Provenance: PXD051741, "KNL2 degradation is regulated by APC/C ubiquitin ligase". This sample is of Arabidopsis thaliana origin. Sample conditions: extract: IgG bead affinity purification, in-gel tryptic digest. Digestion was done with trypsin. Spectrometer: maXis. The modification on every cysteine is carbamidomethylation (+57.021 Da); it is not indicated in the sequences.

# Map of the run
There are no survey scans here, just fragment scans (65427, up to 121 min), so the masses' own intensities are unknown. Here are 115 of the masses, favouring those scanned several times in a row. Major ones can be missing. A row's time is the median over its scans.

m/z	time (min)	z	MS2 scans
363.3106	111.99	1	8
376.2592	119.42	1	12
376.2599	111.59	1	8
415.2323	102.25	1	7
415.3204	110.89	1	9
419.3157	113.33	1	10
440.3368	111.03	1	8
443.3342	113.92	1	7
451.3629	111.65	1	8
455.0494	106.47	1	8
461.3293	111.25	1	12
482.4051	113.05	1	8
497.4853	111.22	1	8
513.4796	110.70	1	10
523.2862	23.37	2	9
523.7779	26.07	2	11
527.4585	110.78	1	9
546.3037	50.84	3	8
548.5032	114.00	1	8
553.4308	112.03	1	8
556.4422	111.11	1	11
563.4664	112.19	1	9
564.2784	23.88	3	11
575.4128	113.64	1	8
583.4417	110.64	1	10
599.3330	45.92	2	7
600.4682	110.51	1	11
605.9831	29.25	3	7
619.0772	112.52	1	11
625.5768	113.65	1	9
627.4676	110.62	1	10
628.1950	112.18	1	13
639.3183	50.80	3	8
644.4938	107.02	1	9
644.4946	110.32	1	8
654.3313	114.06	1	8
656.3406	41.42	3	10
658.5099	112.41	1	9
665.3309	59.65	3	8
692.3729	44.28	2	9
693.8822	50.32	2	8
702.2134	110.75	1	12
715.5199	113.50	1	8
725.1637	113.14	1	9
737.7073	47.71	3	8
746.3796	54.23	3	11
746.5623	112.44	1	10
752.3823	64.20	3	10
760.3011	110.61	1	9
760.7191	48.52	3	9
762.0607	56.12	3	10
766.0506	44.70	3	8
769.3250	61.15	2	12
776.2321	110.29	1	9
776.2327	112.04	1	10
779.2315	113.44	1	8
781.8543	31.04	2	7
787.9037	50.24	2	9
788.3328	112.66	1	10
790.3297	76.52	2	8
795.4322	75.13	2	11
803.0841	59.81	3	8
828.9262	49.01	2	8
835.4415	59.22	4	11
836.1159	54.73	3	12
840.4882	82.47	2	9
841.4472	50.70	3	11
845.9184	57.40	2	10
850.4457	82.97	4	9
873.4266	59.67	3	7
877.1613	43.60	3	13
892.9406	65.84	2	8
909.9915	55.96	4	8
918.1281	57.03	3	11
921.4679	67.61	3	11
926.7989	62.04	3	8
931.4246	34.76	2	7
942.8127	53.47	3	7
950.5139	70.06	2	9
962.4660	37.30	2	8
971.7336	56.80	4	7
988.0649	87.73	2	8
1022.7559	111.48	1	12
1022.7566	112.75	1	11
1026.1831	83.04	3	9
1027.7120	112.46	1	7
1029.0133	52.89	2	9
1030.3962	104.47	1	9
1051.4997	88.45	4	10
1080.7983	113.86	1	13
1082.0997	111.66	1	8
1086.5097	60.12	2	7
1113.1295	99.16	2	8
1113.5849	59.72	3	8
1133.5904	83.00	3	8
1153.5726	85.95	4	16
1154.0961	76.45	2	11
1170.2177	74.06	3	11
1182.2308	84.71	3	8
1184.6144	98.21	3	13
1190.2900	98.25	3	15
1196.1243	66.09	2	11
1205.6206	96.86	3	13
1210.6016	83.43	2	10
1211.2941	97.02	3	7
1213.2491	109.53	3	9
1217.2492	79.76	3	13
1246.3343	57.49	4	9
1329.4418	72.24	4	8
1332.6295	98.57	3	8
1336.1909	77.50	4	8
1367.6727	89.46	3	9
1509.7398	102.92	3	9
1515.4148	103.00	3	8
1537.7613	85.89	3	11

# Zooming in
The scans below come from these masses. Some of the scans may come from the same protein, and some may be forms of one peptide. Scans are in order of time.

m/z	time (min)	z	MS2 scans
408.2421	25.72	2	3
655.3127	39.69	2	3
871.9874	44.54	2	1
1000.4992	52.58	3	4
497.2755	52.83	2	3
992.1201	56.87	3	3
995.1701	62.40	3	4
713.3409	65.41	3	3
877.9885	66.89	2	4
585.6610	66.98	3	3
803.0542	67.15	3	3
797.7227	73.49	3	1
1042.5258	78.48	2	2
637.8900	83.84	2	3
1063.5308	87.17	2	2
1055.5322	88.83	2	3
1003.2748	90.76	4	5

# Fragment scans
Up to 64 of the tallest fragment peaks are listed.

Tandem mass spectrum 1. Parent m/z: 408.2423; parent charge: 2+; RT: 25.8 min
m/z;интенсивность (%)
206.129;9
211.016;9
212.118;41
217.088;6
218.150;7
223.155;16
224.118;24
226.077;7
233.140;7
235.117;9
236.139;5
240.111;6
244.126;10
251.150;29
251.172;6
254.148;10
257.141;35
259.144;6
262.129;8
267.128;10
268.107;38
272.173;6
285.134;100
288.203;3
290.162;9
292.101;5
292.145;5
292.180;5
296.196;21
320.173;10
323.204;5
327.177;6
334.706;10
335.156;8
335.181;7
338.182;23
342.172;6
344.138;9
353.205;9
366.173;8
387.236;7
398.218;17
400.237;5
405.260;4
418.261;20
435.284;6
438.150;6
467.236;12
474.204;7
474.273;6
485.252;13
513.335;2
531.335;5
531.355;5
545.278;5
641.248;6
Fragment annotation: y2 218.15; y4 418.26; y5 531.36; y6 2+ 334.71; b2 285.13; b3 398.22; b4 485.25; y5-H2O 513.34; b2-H2O 267.13; b4-H2O 467.24; a2 257.14; int(HLS-H2O) 320.17; int(HLS) 338.18
Best hit: FHLSLAK, 0.95

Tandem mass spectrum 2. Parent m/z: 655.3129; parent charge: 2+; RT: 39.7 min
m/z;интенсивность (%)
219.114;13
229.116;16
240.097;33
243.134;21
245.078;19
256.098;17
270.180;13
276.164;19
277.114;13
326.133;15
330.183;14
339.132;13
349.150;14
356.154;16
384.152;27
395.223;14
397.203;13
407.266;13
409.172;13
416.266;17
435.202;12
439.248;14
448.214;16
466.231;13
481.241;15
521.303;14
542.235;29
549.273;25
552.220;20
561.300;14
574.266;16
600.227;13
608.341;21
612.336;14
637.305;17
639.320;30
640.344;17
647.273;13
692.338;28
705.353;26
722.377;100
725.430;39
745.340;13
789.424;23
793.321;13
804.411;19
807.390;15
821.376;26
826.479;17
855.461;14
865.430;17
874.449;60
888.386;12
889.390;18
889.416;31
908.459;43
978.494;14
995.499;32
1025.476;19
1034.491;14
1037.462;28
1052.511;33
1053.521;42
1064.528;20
Fragment annotation: y3 407.27; y4 521.30; y5 608.34; y6 722.38; y7 908.46; y8 995.50; y9 1052.51; y6-NH3 705.35; y9-H2O 1034.49; b2-H2O 240.10; b4-H2O 384.15; int(SNF) 349.15; y9 isotope 1053.52
Best hit: EQGSWNSNFLK, 0.99

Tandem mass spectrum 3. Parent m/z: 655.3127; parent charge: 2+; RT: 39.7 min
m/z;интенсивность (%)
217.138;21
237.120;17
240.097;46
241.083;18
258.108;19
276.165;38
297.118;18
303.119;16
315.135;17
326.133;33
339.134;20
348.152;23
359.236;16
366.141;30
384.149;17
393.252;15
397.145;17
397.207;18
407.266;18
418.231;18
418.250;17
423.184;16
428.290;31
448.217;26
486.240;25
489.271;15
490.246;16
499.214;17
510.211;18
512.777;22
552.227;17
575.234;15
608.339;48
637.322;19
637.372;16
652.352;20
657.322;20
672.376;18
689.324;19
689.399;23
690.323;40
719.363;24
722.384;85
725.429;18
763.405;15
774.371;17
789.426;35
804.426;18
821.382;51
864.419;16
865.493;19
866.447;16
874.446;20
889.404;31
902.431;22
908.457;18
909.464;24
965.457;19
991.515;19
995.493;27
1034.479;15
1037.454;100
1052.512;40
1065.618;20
Same precursor as scan 2 and at about the same time. Recurring here: scan 2's y3, y5, y6, y7, y8 and y9.
Fragment annotation: y3 407.27; y5 608.34; y6 722.38; y7 908.46; y8 995.49; y9 1052.51; b2 258.11; b3 315.14; b2-H2O 240.10; b2-NH3 241.08; b3-H2O 297.12; b4-H2O 384.15
Best hit: EQGSWNSNFLK, 0.99

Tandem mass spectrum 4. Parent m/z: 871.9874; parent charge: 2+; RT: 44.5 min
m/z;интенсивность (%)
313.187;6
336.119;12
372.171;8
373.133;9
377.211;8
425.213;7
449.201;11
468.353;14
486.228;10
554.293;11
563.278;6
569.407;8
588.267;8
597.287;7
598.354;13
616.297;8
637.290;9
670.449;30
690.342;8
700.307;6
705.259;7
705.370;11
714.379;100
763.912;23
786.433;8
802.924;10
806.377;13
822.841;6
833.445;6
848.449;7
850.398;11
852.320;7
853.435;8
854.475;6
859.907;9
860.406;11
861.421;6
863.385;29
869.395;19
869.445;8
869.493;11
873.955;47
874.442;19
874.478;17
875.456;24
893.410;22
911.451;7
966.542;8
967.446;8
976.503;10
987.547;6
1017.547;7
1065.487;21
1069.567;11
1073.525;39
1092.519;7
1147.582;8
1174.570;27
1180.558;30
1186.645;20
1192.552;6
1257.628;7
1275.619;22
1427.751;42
Fragment annotation: y3 425.21; y5 637.29; y7 863.39; y9 1073.53; y10 1174.57; y11 1275.62; b4 468.35; b5 569.41; b6 670.45
Best hit: KLLLTTPLPEPDSYR, 0.90

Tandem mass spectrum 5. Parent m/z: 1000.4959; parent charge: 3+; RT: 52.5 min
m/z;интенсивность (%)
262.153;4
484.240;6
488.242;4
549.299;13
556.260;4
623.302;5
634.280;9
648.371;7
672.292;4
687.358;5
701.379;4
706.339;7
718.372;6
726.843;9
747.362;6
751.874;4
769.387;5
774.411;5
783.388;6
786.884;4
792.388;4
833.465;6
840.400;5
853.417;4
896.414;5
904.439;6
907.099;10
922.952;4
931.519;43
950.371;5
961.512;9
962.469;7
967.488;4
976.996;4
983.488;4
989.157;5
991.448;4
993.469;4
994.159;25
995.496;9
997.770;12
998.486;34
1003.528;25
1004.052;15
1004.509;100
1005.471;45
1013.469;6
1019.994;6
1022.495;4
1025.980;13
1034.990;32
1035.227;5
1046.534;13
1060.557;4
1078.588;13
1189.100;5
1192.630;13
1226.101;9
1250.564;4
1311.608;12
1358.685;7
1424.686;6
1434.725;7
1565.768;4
Fragment annotation: y2 262.15; y5 549.30; y6 648.37; y9 931.52; y10 1078.59; y11 1192.63; y13 1434.73; y14 2+ 774.41; y18 2+ 1019.99; y21 2+ 1189.10; b8 833.47; b9 961.51; b13 2+ 726.84; b14 1565.77; b14 2+ 783.39; b15 2+ 840.40; b16 2+ 904.44; b18 2+ 1034.99; b22 2+ 1226.10; y17-H2O 2+ 967.49; b18-H2O 2+ 1025.98
Best hit: IVHASDPLQSM(ox)QEINQNFPSVVSSLSR, 0.90

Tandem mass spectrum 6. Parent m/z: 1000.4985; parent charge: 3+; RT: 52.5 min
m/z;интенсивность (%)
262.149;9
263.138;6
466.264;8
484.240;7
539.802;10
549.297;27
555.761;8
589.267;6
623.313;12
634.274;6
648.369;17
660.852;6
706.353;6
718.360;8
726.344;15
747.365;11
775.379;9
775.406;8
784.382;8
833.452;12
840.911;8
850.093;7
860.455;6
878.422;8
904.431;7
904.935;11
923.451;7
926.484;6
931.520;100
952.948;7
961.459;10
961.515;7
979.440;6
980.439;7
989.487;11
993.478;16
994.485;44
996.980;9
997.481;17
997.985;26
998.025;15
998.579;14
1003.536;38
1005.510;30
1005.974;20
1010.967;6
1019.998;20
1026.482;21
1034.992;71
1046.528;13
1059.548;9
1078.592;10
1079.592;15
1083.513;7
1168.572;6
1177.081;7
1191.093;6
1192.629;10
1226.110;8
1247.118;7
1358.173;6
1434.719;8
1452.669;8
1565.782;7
Same precursor as scan 5 and at about the same time. Shared peaks include scan 5's y2, y5, y6, y9, y10, y11, y13 and y18 2+.
Fragment annotation: y2 262.15; y5 549.30; y6 648.37; y9 931.52; y9 2+ 466.26; y10 1078.59; y10 2+ 539.80; y11 1192.63; y12 2+ 660.85; y13 1434.72; y18 2+ 1020.00; b6 623.31; b8 833.45; b9 961.52; b13 1452.67; b14 1565.78; b16 2+ 904.43; b17 2+ 961.46; b18 2+ 1034.99; b19 2+ 1083.51; b22 2+ 1226.11; b17-NH3 2+ 952.95; b18-NH3 2+ 1026.48; p-H2O 3+ 994.49; b16 2+ isotope 904.94
Best hit: IVHASDPLQSM(ox)QEINQNFPSVVSSLSR, 0.99

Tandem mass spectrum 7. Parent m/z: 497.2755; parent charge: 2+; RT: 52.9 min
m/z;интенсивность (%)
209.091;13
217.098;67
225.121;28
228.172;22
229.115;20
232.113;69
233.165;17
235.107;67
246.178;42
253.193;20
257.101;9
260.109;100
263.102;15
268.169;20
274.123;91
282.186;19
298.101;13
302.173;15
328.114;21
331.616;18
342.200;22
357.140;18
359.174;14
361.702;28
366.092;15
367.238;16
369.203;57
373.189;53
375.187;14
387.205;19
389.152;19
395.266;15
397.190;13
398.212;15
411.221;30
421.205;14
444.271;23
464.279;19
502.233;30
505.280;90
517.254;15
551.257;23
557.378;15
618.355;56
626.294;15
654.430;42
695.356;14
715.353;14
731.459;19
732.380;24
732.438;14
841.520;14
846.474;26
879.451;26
Fragment annotation: y2 246.18; y4 505.28; y5 618.36; y6 731.46; y7 846.47; b2 263.10; y2-H2O 228.17; a2 235.11; int(DIL) 342.20; int(CVV) 359.17; int(LCV) 373.19; int(ILC) 387.21; int(DILC) 502.23
Best hit: FDILCVVK, 0.99

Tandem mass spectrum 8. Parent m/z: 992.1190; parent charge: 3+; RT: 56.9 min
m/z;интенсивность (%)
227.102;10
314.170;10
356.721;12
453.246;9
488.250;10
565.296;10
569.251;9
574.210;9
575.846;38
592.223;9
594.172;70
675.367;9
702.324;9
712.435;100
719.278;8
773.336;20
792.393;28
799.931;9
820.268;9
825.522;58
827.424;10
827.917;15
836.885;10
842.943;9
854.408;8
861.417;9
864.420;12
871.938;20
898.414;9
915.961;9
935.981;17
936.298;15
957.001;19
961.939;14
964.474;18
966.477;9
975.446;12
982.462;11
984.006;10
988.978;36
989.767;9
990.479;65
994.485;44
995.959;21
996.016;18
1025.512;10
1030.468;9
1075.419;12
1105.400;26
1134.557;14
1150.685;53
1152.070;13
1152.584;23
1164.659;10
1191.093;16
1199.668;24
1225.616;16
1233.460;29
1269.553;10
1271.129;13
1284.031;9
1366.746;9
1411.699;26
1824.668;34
Fragment annotation: y6 712.44; y6 2+ 356.72; y7 825.52; y10 1150.69; y10 2+ 575.85; y16 2+ 842.94; y23 2+ 1191.09; b5 594.17; b7 820.27; b10 1105.40; b11 1233.46; b18 1824.67; y12-NH3 2+ 675.37; int(LPQN) 453.25
Best hit: M(ox)EDSDPEDGIQGSSGSTDPEVLPQNLLK, 0.90

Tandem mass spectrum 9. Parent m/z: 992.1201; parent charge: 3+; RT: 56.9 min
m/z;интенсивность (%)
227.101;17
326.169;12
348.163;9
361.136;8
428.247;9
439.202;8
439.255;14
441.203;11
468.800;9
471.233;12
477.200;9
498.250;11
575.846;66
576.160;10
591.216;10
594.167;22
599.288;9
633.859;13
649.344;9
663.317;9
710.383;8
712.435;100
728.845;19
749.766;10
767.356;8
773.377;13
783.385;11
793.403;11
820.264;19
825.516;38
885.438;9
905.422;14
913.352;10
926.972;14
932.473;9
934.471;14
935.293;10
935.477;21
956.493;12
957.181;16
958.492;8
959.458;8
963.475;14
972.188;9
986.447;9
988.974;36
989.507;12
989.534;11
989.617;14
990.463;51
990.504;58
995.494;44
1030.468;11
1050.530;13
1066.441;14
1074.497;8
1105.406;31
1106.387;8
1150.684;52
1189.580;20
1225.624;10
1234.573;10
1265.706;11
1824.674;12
The same precursor as scan 8 and at about the same time. The peaks in common include that scan's b5, b7, b10, b18, y6, y7, y10 and y10 2+.
Fragment annotation: y6 712.44; y7 825.52; y10 1150.68; y10 2+ 575.85; y11 1265.71; y18 2+ 935.48; b5 594.17; b7 820.26; b8 935.29; b10 1105.41; b18 1824.67; y18-NH3 2+ 926.97; b5-H2O 576.16; p-NH3 3+ 986.45; int(PEV) 326.17; int(GSTD) 361.14; int(PEVL) 439.26
Best hit: M(ox)EDSDPEDGIQGSSGSTDPEVLPQNLLK, 0.90

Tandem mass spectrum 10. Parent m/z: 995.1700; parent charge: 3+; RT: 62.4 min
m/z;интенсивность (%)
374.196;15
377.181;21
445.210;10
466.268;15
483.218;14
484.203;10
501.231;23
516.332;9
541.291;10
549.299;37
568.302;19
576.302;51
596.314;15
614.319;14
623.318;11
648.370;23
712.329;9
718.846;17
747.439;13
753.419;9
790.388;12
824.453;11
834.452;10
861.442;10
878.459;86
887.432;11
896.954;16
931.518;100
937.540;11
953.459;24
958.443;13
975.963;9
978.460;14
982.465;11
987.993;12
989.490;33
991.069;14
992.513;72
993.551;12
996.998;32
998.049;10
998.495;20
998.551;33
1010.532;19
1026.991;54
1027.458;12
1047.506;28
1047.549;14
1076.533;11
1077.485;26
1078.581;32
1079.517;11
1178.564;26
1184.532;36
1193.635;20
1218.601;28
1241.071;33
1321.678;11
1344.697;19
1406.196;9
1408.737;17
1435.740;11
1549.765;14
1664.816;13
Compared with scan 5, the neutral mass is about 15.98 Da lighter. The peaks in common include that scan's y5, y6, y9 and y10. Moved by the same mass, divided by the ion's charge: scan 5's b13 2+ to 718.85, b14 to 1549.77, b18 2+ to 1026.99.
Fragment annotation: y5 549.30; y6 648.37; y7 747.44; y8 834.45; y9 931.52; y9 2+ 466.27; y10 1078.58; b6 623.32; b13 2+ 718.85; b14 1549.77; b17 2+ 953.46; b18 2+ 1026.99; b16-H2O 2+ 887.43; p-NH3 3+ 989.49
Best hit: IVHASDPLQSMQEINQNFPSVVSSLSR, 0.90

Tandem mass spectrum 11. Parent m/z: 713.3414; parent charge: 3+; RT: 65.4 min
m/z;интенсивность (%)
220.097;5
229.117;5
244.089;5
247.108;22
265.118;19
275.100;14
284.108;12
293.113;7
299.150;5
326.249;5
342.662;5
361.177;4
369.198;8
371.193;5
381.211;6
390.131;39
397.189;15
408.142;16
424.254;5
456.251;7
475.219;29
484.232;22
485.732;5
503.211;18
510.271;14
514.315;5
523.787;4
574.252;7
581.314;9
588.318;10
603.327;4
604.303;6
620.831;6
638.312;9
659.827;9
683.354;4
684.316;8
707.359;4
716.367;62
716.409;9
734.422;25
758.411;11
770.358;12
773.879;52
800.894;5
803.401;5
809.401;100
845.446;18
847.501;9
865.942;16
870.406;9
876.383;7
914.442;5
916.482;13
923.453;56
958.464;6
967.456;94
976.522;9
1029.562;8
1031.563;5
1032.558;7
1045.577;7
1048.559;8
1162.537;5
Fragment annotation: y3 381.21; y5 2+ 299.15; y6 684.32; y6 2+ 342.66; y10 1162.54; y11 2+ 659.83; y12 2+ 716.37; y13 2+ 773.88; y14 2+ 809.40; y15 2+ 865.94; y16 2+ 923.45; b2 293.11; b3 408.14; y12-H2O 2+ 707.36; y14-NH3 2+ 800.89; y16-H2O 2+ 914.44; b2-H2O 275.10; b3-H2O 390.13; b4-H2O 503.21; b5-H2O 574.25; b8-H2O 958.46; b15-H2O 2+ 870.41; a2 265.12; int(DI) 229.12; int(LRPF) 514.32
Best hit: EYDIADLRPFFSSTDFSK, 0.99

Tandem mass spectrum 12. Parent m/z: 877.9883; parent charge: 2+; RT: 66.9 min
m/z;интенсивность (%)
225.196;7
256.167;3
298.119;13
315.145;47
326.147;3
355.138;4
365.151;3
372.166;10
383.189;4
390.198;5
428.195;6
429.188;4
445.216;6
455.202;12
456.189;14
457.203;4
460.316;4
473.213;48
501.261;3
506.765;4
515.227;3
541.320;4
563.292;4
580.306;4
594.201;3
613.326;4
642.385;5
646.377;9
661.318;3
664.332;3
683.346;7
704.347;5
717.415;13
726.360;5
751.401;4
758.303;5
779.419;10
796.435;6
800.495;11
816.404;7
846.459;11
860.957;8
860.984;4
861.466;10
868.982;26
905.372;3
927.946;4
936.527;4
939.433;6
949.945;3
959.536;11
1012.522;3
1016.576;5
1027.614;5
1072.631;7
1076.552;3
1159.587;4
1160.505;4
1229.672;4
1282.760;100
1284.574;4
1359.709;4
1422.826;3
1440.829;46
Fragment annotation: y4 460.32; y6 646.38; y7 717.42; y8 846.46; y9 959.54; y10 1072.63; y12 1282.76; y14 1440.83; b2 315.15; b3 372.17; b4 473.21; b6 683.35; b7 796.44; y14-H2O 1422.83; b2-NH3 298.12; b3-NH3 355.14; b4-H2O 455.20; b4-NH3 456.19; a4 445.22; p-H2O 2+ 868.98
Best hit: WQGTPLLLEAGELISK, 0.99

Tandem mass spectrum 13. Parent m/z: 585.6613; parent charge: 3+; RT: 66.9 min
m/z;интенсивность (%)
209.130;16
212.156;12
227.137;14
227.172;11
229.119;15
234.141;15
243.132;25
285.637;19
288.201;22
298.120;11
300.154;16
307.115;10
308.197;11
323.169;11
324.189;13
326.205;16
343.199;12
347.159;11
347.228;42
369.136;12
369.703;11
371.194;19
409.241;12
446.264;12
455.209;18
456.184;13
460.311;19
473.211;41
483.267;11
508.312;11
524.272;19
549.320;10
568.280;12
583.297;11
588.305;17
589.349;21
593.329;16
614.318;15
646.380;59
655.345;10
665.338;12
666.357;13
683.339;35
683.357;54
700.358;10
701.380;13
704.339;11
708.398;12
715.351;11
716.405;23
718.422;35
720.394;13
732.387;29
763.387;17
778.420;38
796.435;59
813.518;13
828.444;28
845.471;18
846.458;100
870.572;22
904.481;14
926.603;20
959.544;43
Same neutral mass as scan 12, at another charge and at about the same time. Shared peaks include scan 12's b4, b6, b7, y4, y6, y8 and y9.
Fragment annotation: y2 234.14; y3 347.23; y4 460.31; y5 589.35; y6 646.38; y8 846.46; y9 959.54; b4 473.21; b6 683.36; b7 796.44; y8-H2O 828.44; b2-NH3 298.12; b4-H2O 455.21; b4-NH3 456.18; b6-H2O 665.34; b7-H2O 778.42; int(LE) 243.13; int(GEL) 300.15; int(LEAG) 371.19
Best hit: WQGTPLLLEAGELISK, 0.99

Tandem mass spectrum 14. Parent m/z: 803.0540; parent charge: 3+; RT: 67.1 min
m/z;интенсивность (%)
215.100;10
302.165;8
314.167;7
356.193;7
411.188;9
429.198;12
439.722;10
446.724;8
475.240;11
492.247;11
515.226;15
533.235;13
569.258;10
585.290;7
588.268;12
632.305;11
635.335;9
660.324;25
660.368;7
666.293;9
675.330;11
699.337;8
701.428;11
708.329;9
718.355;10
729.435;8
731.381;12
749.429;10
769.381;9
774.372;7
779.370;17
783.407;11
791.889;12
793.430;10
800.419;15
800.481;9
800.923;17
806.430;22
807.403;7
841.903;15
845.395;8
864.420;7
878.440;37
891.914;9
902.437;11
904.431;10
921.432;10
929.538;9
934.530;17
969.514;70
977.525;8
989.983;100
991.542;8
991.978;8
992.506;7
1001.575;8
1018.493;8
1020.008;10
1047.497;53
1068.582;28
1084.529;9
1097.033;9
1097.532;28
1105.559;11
Fragment annotation: y5 632.31; y6 731.38; y8 977.53; y15 2+ 891.91; y17 2+ 989.98; y18 2+ 1047.50; y19 2+ 1097.03; b2 215.10; b3 314.17; b4 429.20; b4-H2O 411.19
Best hit: DVVDPVTDEM(ox)LAEFVVNSHFK, 0.90

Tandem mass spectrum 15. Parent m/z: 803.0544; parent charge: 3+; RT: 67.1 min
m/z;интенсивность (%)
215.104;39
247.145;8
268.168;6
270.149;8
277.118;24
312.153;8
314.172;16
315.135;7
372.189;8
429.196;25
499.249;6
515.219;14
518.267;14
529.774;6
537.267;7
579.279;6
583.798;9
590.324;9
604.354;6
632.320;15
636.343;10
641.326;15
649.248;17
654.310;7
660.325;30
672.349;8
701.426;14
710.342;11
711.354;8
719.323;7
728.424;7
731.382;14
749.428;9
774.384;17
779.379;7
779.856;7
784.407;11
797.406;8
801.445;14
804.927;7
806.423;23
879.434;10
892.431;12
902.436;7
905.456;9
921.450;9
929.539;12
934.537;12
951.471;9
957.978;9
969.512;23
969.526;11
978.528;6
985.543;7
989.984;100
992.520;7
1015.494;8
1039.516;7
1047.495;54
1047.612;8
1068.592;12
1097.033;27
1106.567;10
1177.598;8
Same precursor as scan 14 and at about the same time. Recurring here: scan 14's b2, b3, b4, y5, y6, y17 2+, y18 2+ and y19 2+.
Fragment annotation: y4 518.27; y5 632.32; y6 731.38; y9 1106.57; y10 1177.60; y17 2+ 989.98; y18 2+ 1047.50; y19 2+ 1097.03; b2 215.10; b3 314.17; b4 429.20; y18-CH4SO 2+ 1015.49; int(VDP) 312.15
Best hit: DVVDPVTDEM(ox)LAEFVVNSHFK, 0.90

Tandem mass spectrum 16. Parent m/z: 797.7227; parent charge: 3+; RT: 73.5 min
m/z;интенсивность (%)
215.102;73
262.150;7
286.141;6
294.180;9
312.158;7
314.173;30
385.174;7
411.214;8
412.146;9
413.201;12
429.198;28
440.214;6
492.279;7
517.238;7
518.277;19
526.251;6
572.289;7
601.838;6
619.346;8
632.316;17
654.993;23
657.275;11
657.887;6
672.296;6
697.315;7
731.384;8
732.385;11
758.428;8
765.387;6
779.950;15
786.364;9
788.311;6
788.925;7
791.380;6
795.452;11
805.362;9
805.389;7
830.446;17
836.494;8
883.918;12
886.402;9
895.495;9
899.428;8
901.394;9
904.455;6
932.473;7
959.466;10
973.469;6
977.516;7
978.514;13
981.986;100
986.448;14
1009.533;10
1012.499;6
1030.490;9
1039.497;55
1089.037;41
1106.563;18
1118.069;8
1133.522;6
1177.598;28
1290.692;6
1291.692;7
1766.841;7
Compared with scan 14, the neutral mass is about 15.99 Da lighter. The peaks in common include scan 14's b2, b3, b4, y5, y6 and y8. Moved by the same mass, divided by the ion's charge: scan 14's y15 2+ to 883.92, y17 2+ to 981.99, y18 2+ to 1039.50, y19 2+ to 1089.04.
Fragment annotation: y2 294.18; y4 518.28; y5 632.32; y6 731.38; y7 830.45; y8 977.52; y9 1106.56; y10 1177.60; y11 1290.69; y15 1766.84; y15 2+ 883.92; y17 2+ 981.99; y18 2+ 1039.50; y19 2+ 1089.04; b2 215.10; b3 314.17; b4 429.20; b5 526.25; y17-NH3 2+ 973.47; y18-H2O 2+ 1030.49; int(VDP) 312.16; int(DPVT) 413.20; y11 isotope 1291.69
Best hit: DVVDPVTDEMLAEFVVNSHFK, 0.99

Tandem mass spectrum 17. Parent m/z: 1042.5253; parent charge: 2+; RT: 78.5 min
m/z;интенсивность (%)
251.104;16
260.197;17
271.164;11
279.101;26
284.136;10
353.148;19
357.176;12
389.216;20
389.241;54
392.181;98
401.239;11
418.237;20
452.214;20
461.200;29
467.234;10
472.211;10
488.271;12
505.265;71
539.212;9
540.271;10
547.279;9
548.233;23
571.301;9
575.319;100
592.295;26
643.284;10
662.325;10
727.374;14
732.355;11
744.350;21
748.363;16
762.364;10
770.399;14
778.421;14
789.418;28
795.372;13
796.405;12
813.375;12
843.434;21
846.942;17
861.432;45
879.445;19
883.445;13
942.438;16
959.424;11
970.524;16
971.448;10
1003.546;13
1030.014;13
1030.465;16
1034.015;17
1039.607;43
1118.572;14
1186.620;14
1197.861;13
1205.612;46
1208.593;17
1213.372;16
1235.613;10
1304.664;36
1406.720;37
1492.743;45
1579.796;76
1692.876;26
Fragment annotation: y2 260.20; y3 389.24; y4 575.32; y6 789.42; y8 1003.55; y9 1118.57; y10 1205.61; y11 1304.66; y13 1492.74; y14 1579.80; y15 1692.88; y15 2+ 846.94; b2 279.10; b3 392.18; b4 505.27; b5 592.30; b8 879.45; b7-H2O 762.36; b8-H2O 861.43; a2 251.10; p-NH3 2+ 1034.02; int(LLSS) 401.24
Best hit: DYLLSSTVSDTLDVWELK, 0.99

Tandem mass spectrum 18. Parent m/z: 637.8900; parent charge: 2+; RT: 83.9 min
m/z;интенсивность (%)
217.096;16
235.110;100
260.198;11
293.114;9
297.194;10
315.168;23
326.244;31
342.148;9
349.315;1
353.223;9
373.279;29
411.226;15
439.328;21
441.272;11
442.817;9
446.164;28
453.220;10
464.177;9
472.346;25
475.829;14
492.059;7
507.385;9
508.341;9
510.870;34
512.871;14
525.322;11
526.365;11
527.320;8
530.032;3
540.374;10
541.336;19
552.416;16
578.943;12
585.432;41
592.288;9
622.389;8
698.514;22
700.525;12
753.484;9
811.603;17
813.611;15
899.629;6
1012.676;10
Fragment annotation: y2 260.20; y3 373.28; y4 472.35; y5 585.43; y6 698.51; y7 811.60; y9 1012.68; b4 464.18; b4-H2O 446.16; a2 235.11; int(NSL) 315.17; int(LLV) 326.24; int(LLLV) 439.33
Best hit: DFNSLLLVLLK, 0.99

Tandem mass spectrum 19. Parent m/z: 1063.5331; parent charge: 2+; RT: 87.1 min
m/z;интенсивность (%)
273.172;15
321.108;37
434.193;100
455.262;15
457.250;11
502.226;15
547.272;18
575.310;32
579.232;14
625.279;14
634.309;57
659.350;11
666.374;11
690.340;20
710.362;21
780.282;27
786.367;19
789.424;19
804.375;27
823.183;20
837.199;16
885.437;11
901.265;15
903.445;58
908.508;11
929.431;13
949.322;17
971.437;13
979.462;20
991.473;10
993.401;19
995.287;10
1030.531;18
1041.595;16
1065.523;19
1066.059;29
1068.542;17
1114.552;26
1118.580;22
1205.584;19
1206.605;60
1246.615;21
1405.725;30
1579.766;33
Against scan 17, this peptide measures about 42.02 Da heavier. Recurring here: that scan's y4, y6, y9 and y14. Moved by the same mass: scan 17's b2 to 321.11, b3 to 434.19, b4 to 547.27, b5 to 634.31.
Fragment annotation: y4 575.31; y6 789.42; y9 1118.58; y10 1205.58; y12 1405.73; y14 1579.77; b2 321.11; b3 434.19; b4 547.27; b5 634.31; b7-H2O 804.38; b8-H2O 903.45
Best hit: (ac)-DYLLSSTVSDTLDVWELK, 0.85

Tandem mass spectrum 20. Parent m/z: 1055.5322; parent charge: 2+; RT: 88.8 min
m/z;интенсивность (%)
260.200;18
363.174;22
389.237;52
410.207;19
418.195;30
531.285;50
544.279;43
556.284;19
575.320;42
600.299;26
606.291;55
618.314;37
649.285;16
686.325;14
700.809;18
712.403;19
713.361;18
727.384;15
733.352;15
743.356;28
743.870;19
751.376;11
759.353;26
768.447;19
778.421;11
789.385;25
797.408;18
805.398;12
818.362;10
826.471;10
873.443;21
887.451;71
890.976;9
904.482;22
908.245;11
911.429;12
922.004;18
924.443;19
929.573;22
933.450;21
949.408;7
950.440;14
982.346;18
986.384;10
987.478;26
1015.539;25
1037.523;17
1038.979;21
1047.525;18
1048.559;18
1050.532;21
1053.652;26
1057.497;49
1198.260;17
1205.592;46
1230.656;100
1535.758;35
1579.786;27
Fragment annotation: y2 260.20; y3 389.24; y4 575.32; y10 1205.59; y14 1579.79; b3 418.20; b4 531.29; b5 618.31; b14 1535.76; b5-H2O 600.30; b8-H2O 887.45
Best hit: (+26)-DYLLSSTVSDTLDVWELK, 0.40

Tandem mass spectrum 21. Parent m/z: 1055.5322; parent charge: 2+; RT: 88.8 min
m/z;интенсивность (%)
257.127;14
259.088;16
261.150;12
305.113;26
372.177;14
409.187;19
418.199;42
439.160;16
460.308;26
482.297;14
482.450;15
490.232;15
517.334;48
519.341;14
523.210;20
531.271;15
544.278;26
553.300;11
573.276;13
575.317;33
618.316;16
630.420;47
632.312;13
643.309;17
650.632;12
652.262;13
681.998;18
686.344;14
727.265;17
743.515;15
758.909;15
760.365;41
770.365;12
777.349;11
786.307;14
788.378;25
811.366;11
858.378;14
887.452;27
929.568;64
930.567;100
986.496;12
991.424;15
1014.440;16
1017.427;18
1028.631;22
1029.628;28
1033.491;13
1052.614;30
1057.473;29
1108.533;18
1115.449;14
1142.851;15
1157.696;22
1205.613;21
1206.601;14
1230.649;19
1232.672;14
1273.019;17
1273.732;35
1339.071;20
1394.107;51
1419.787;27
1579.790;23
Fragment annotation: y4 575.32; y10 1205.61; y14 1579.79; b2 305.11; b3 418.20; b5 618.32; b7-H2O 788.38; b8-H2O 887.45
Best hit: (+26)-DYLLSSTVSDTLDVWELK, 0.40

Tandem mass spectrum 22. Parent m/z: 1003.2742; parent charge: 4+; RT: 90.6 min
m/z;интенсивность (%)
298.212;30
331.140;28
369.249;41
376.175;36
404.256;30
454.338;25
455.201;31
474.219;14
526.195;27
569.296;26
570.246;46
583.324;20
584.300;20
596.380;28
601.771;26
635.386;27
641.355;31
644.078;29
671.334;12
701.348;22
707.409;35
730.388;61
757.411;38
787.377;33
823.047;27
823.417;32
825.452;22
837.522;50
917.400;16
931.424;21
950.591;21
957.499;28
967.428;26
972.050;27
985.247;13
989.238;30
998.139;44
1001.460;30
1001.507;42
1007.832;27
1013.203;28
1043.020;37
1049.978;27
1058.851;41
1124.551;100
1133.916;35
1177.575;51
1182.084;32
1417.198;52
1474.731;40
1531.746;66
Fragment annotation: y18 2+ 1043.02; y19 2+ 1124.55; y24 2+ 1417.20; b3 298.21; b4 369.25; b6 596.38; b9 837.52; b10 950.59; b7-H2O 635.39; b8-NH3 707.41; int(MLM) 376.18
Best hit: ALLALNGALLNIEDIDLYMLMDLAHQELSLANHFSK, 0.60

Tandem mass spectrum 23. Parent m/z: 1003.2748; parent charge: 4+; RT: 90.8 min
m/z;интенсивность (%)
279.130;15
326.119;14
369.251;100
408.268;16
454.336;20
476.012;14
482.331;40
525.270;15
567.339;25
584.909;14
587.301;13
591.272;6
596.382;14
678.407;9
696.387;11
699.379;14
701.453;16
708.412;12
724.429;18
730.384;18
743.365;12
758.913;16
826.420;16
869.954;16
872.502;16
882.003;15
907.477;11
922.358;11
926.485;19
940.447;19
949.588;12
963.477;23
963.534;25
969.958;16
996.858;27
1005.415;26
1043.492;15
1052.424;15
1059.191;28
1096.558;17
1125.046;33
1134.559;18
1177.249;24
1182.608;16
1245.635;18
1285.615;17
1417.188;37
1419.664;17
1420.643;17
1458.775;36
Fragment annotation: y24 2+ 1417.19; b4 369.25; b5 482.33; b6 596.38; b8 724.43
Best hit: ALLALNGALLNIEDIDLYMLMDLAHQELSLANHFSK, 0.60

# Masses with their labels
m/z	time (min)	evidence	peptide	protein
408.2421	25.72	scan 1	FHLSLAK	UGGT
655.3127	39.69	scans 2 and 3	EQGSWNSNFLK	a variant or close relative of UGGT
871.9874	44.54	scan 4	KLLLTTPLPEPDSYR	UGGT
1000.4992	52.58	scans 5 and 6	IVHASDPLQSM(ox)QEINQNFPSVVSSLSR	UGGT
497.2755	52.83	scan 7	FDILCVVK	MCM2
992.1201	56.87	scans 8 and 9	M(ox)EDSDPEDGIQGSSGSTDPEVLPQNLLK	MCM2
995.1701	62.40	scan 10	IVHASDPLQSMQEINQNFPSVVSSLSR	UGGT
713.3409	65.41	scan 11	EYDIADLRPFFSSTDFSK	MCM2
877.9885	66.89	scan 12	WQGTPLLLEAGELISK	UGGT
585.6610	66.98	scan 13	WQGTPLLLEAGELISK	UGGT
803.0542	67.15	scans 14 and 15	DVVDPVTDEM(ox)LAEFVVNSHFK	MCM2
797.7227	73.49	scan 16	DVVDPVTDEMLAEFVVNSHFK	MCM2
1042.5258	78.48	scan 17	DYLLSSTVSDTLDVWELK	UGGT
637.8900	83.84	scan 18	DFNSLLLVLLK	MCM2
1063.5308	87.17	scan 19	(ac)-DYLLSSTVSDTLDVWELK	UGGT
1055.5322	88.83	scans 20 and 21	(+26)-DYLLSSTVSDTLDVWELK (only a guess)	UGGT, if the peptide is right
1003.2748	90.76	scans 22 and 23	ALLALNGALLNIEDIDLYMLMDLAHQELSLANHFSK (uncertain)	UGGT, if the peptide is right

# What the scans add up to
- Scans 1, 2, 3, 4, 5, 6, 10, 12, 13, 17 and 19: 6 peptides of UDP-glucose:glycoprotein glucosyltransferase (UGGT, Q0WL80) or of its close relatives. Scans 20, 21, 22 and 23 may belong here too.
- Scans 7, 8, 9, 11, 14, 15, 16 and 18: 5 peptides of DNA replication licensing factor MCM2 (MCM2, Q9LPD9). These scans cover residues 683-711, 719-746, 852-862 and 898-915 of its 936 residues.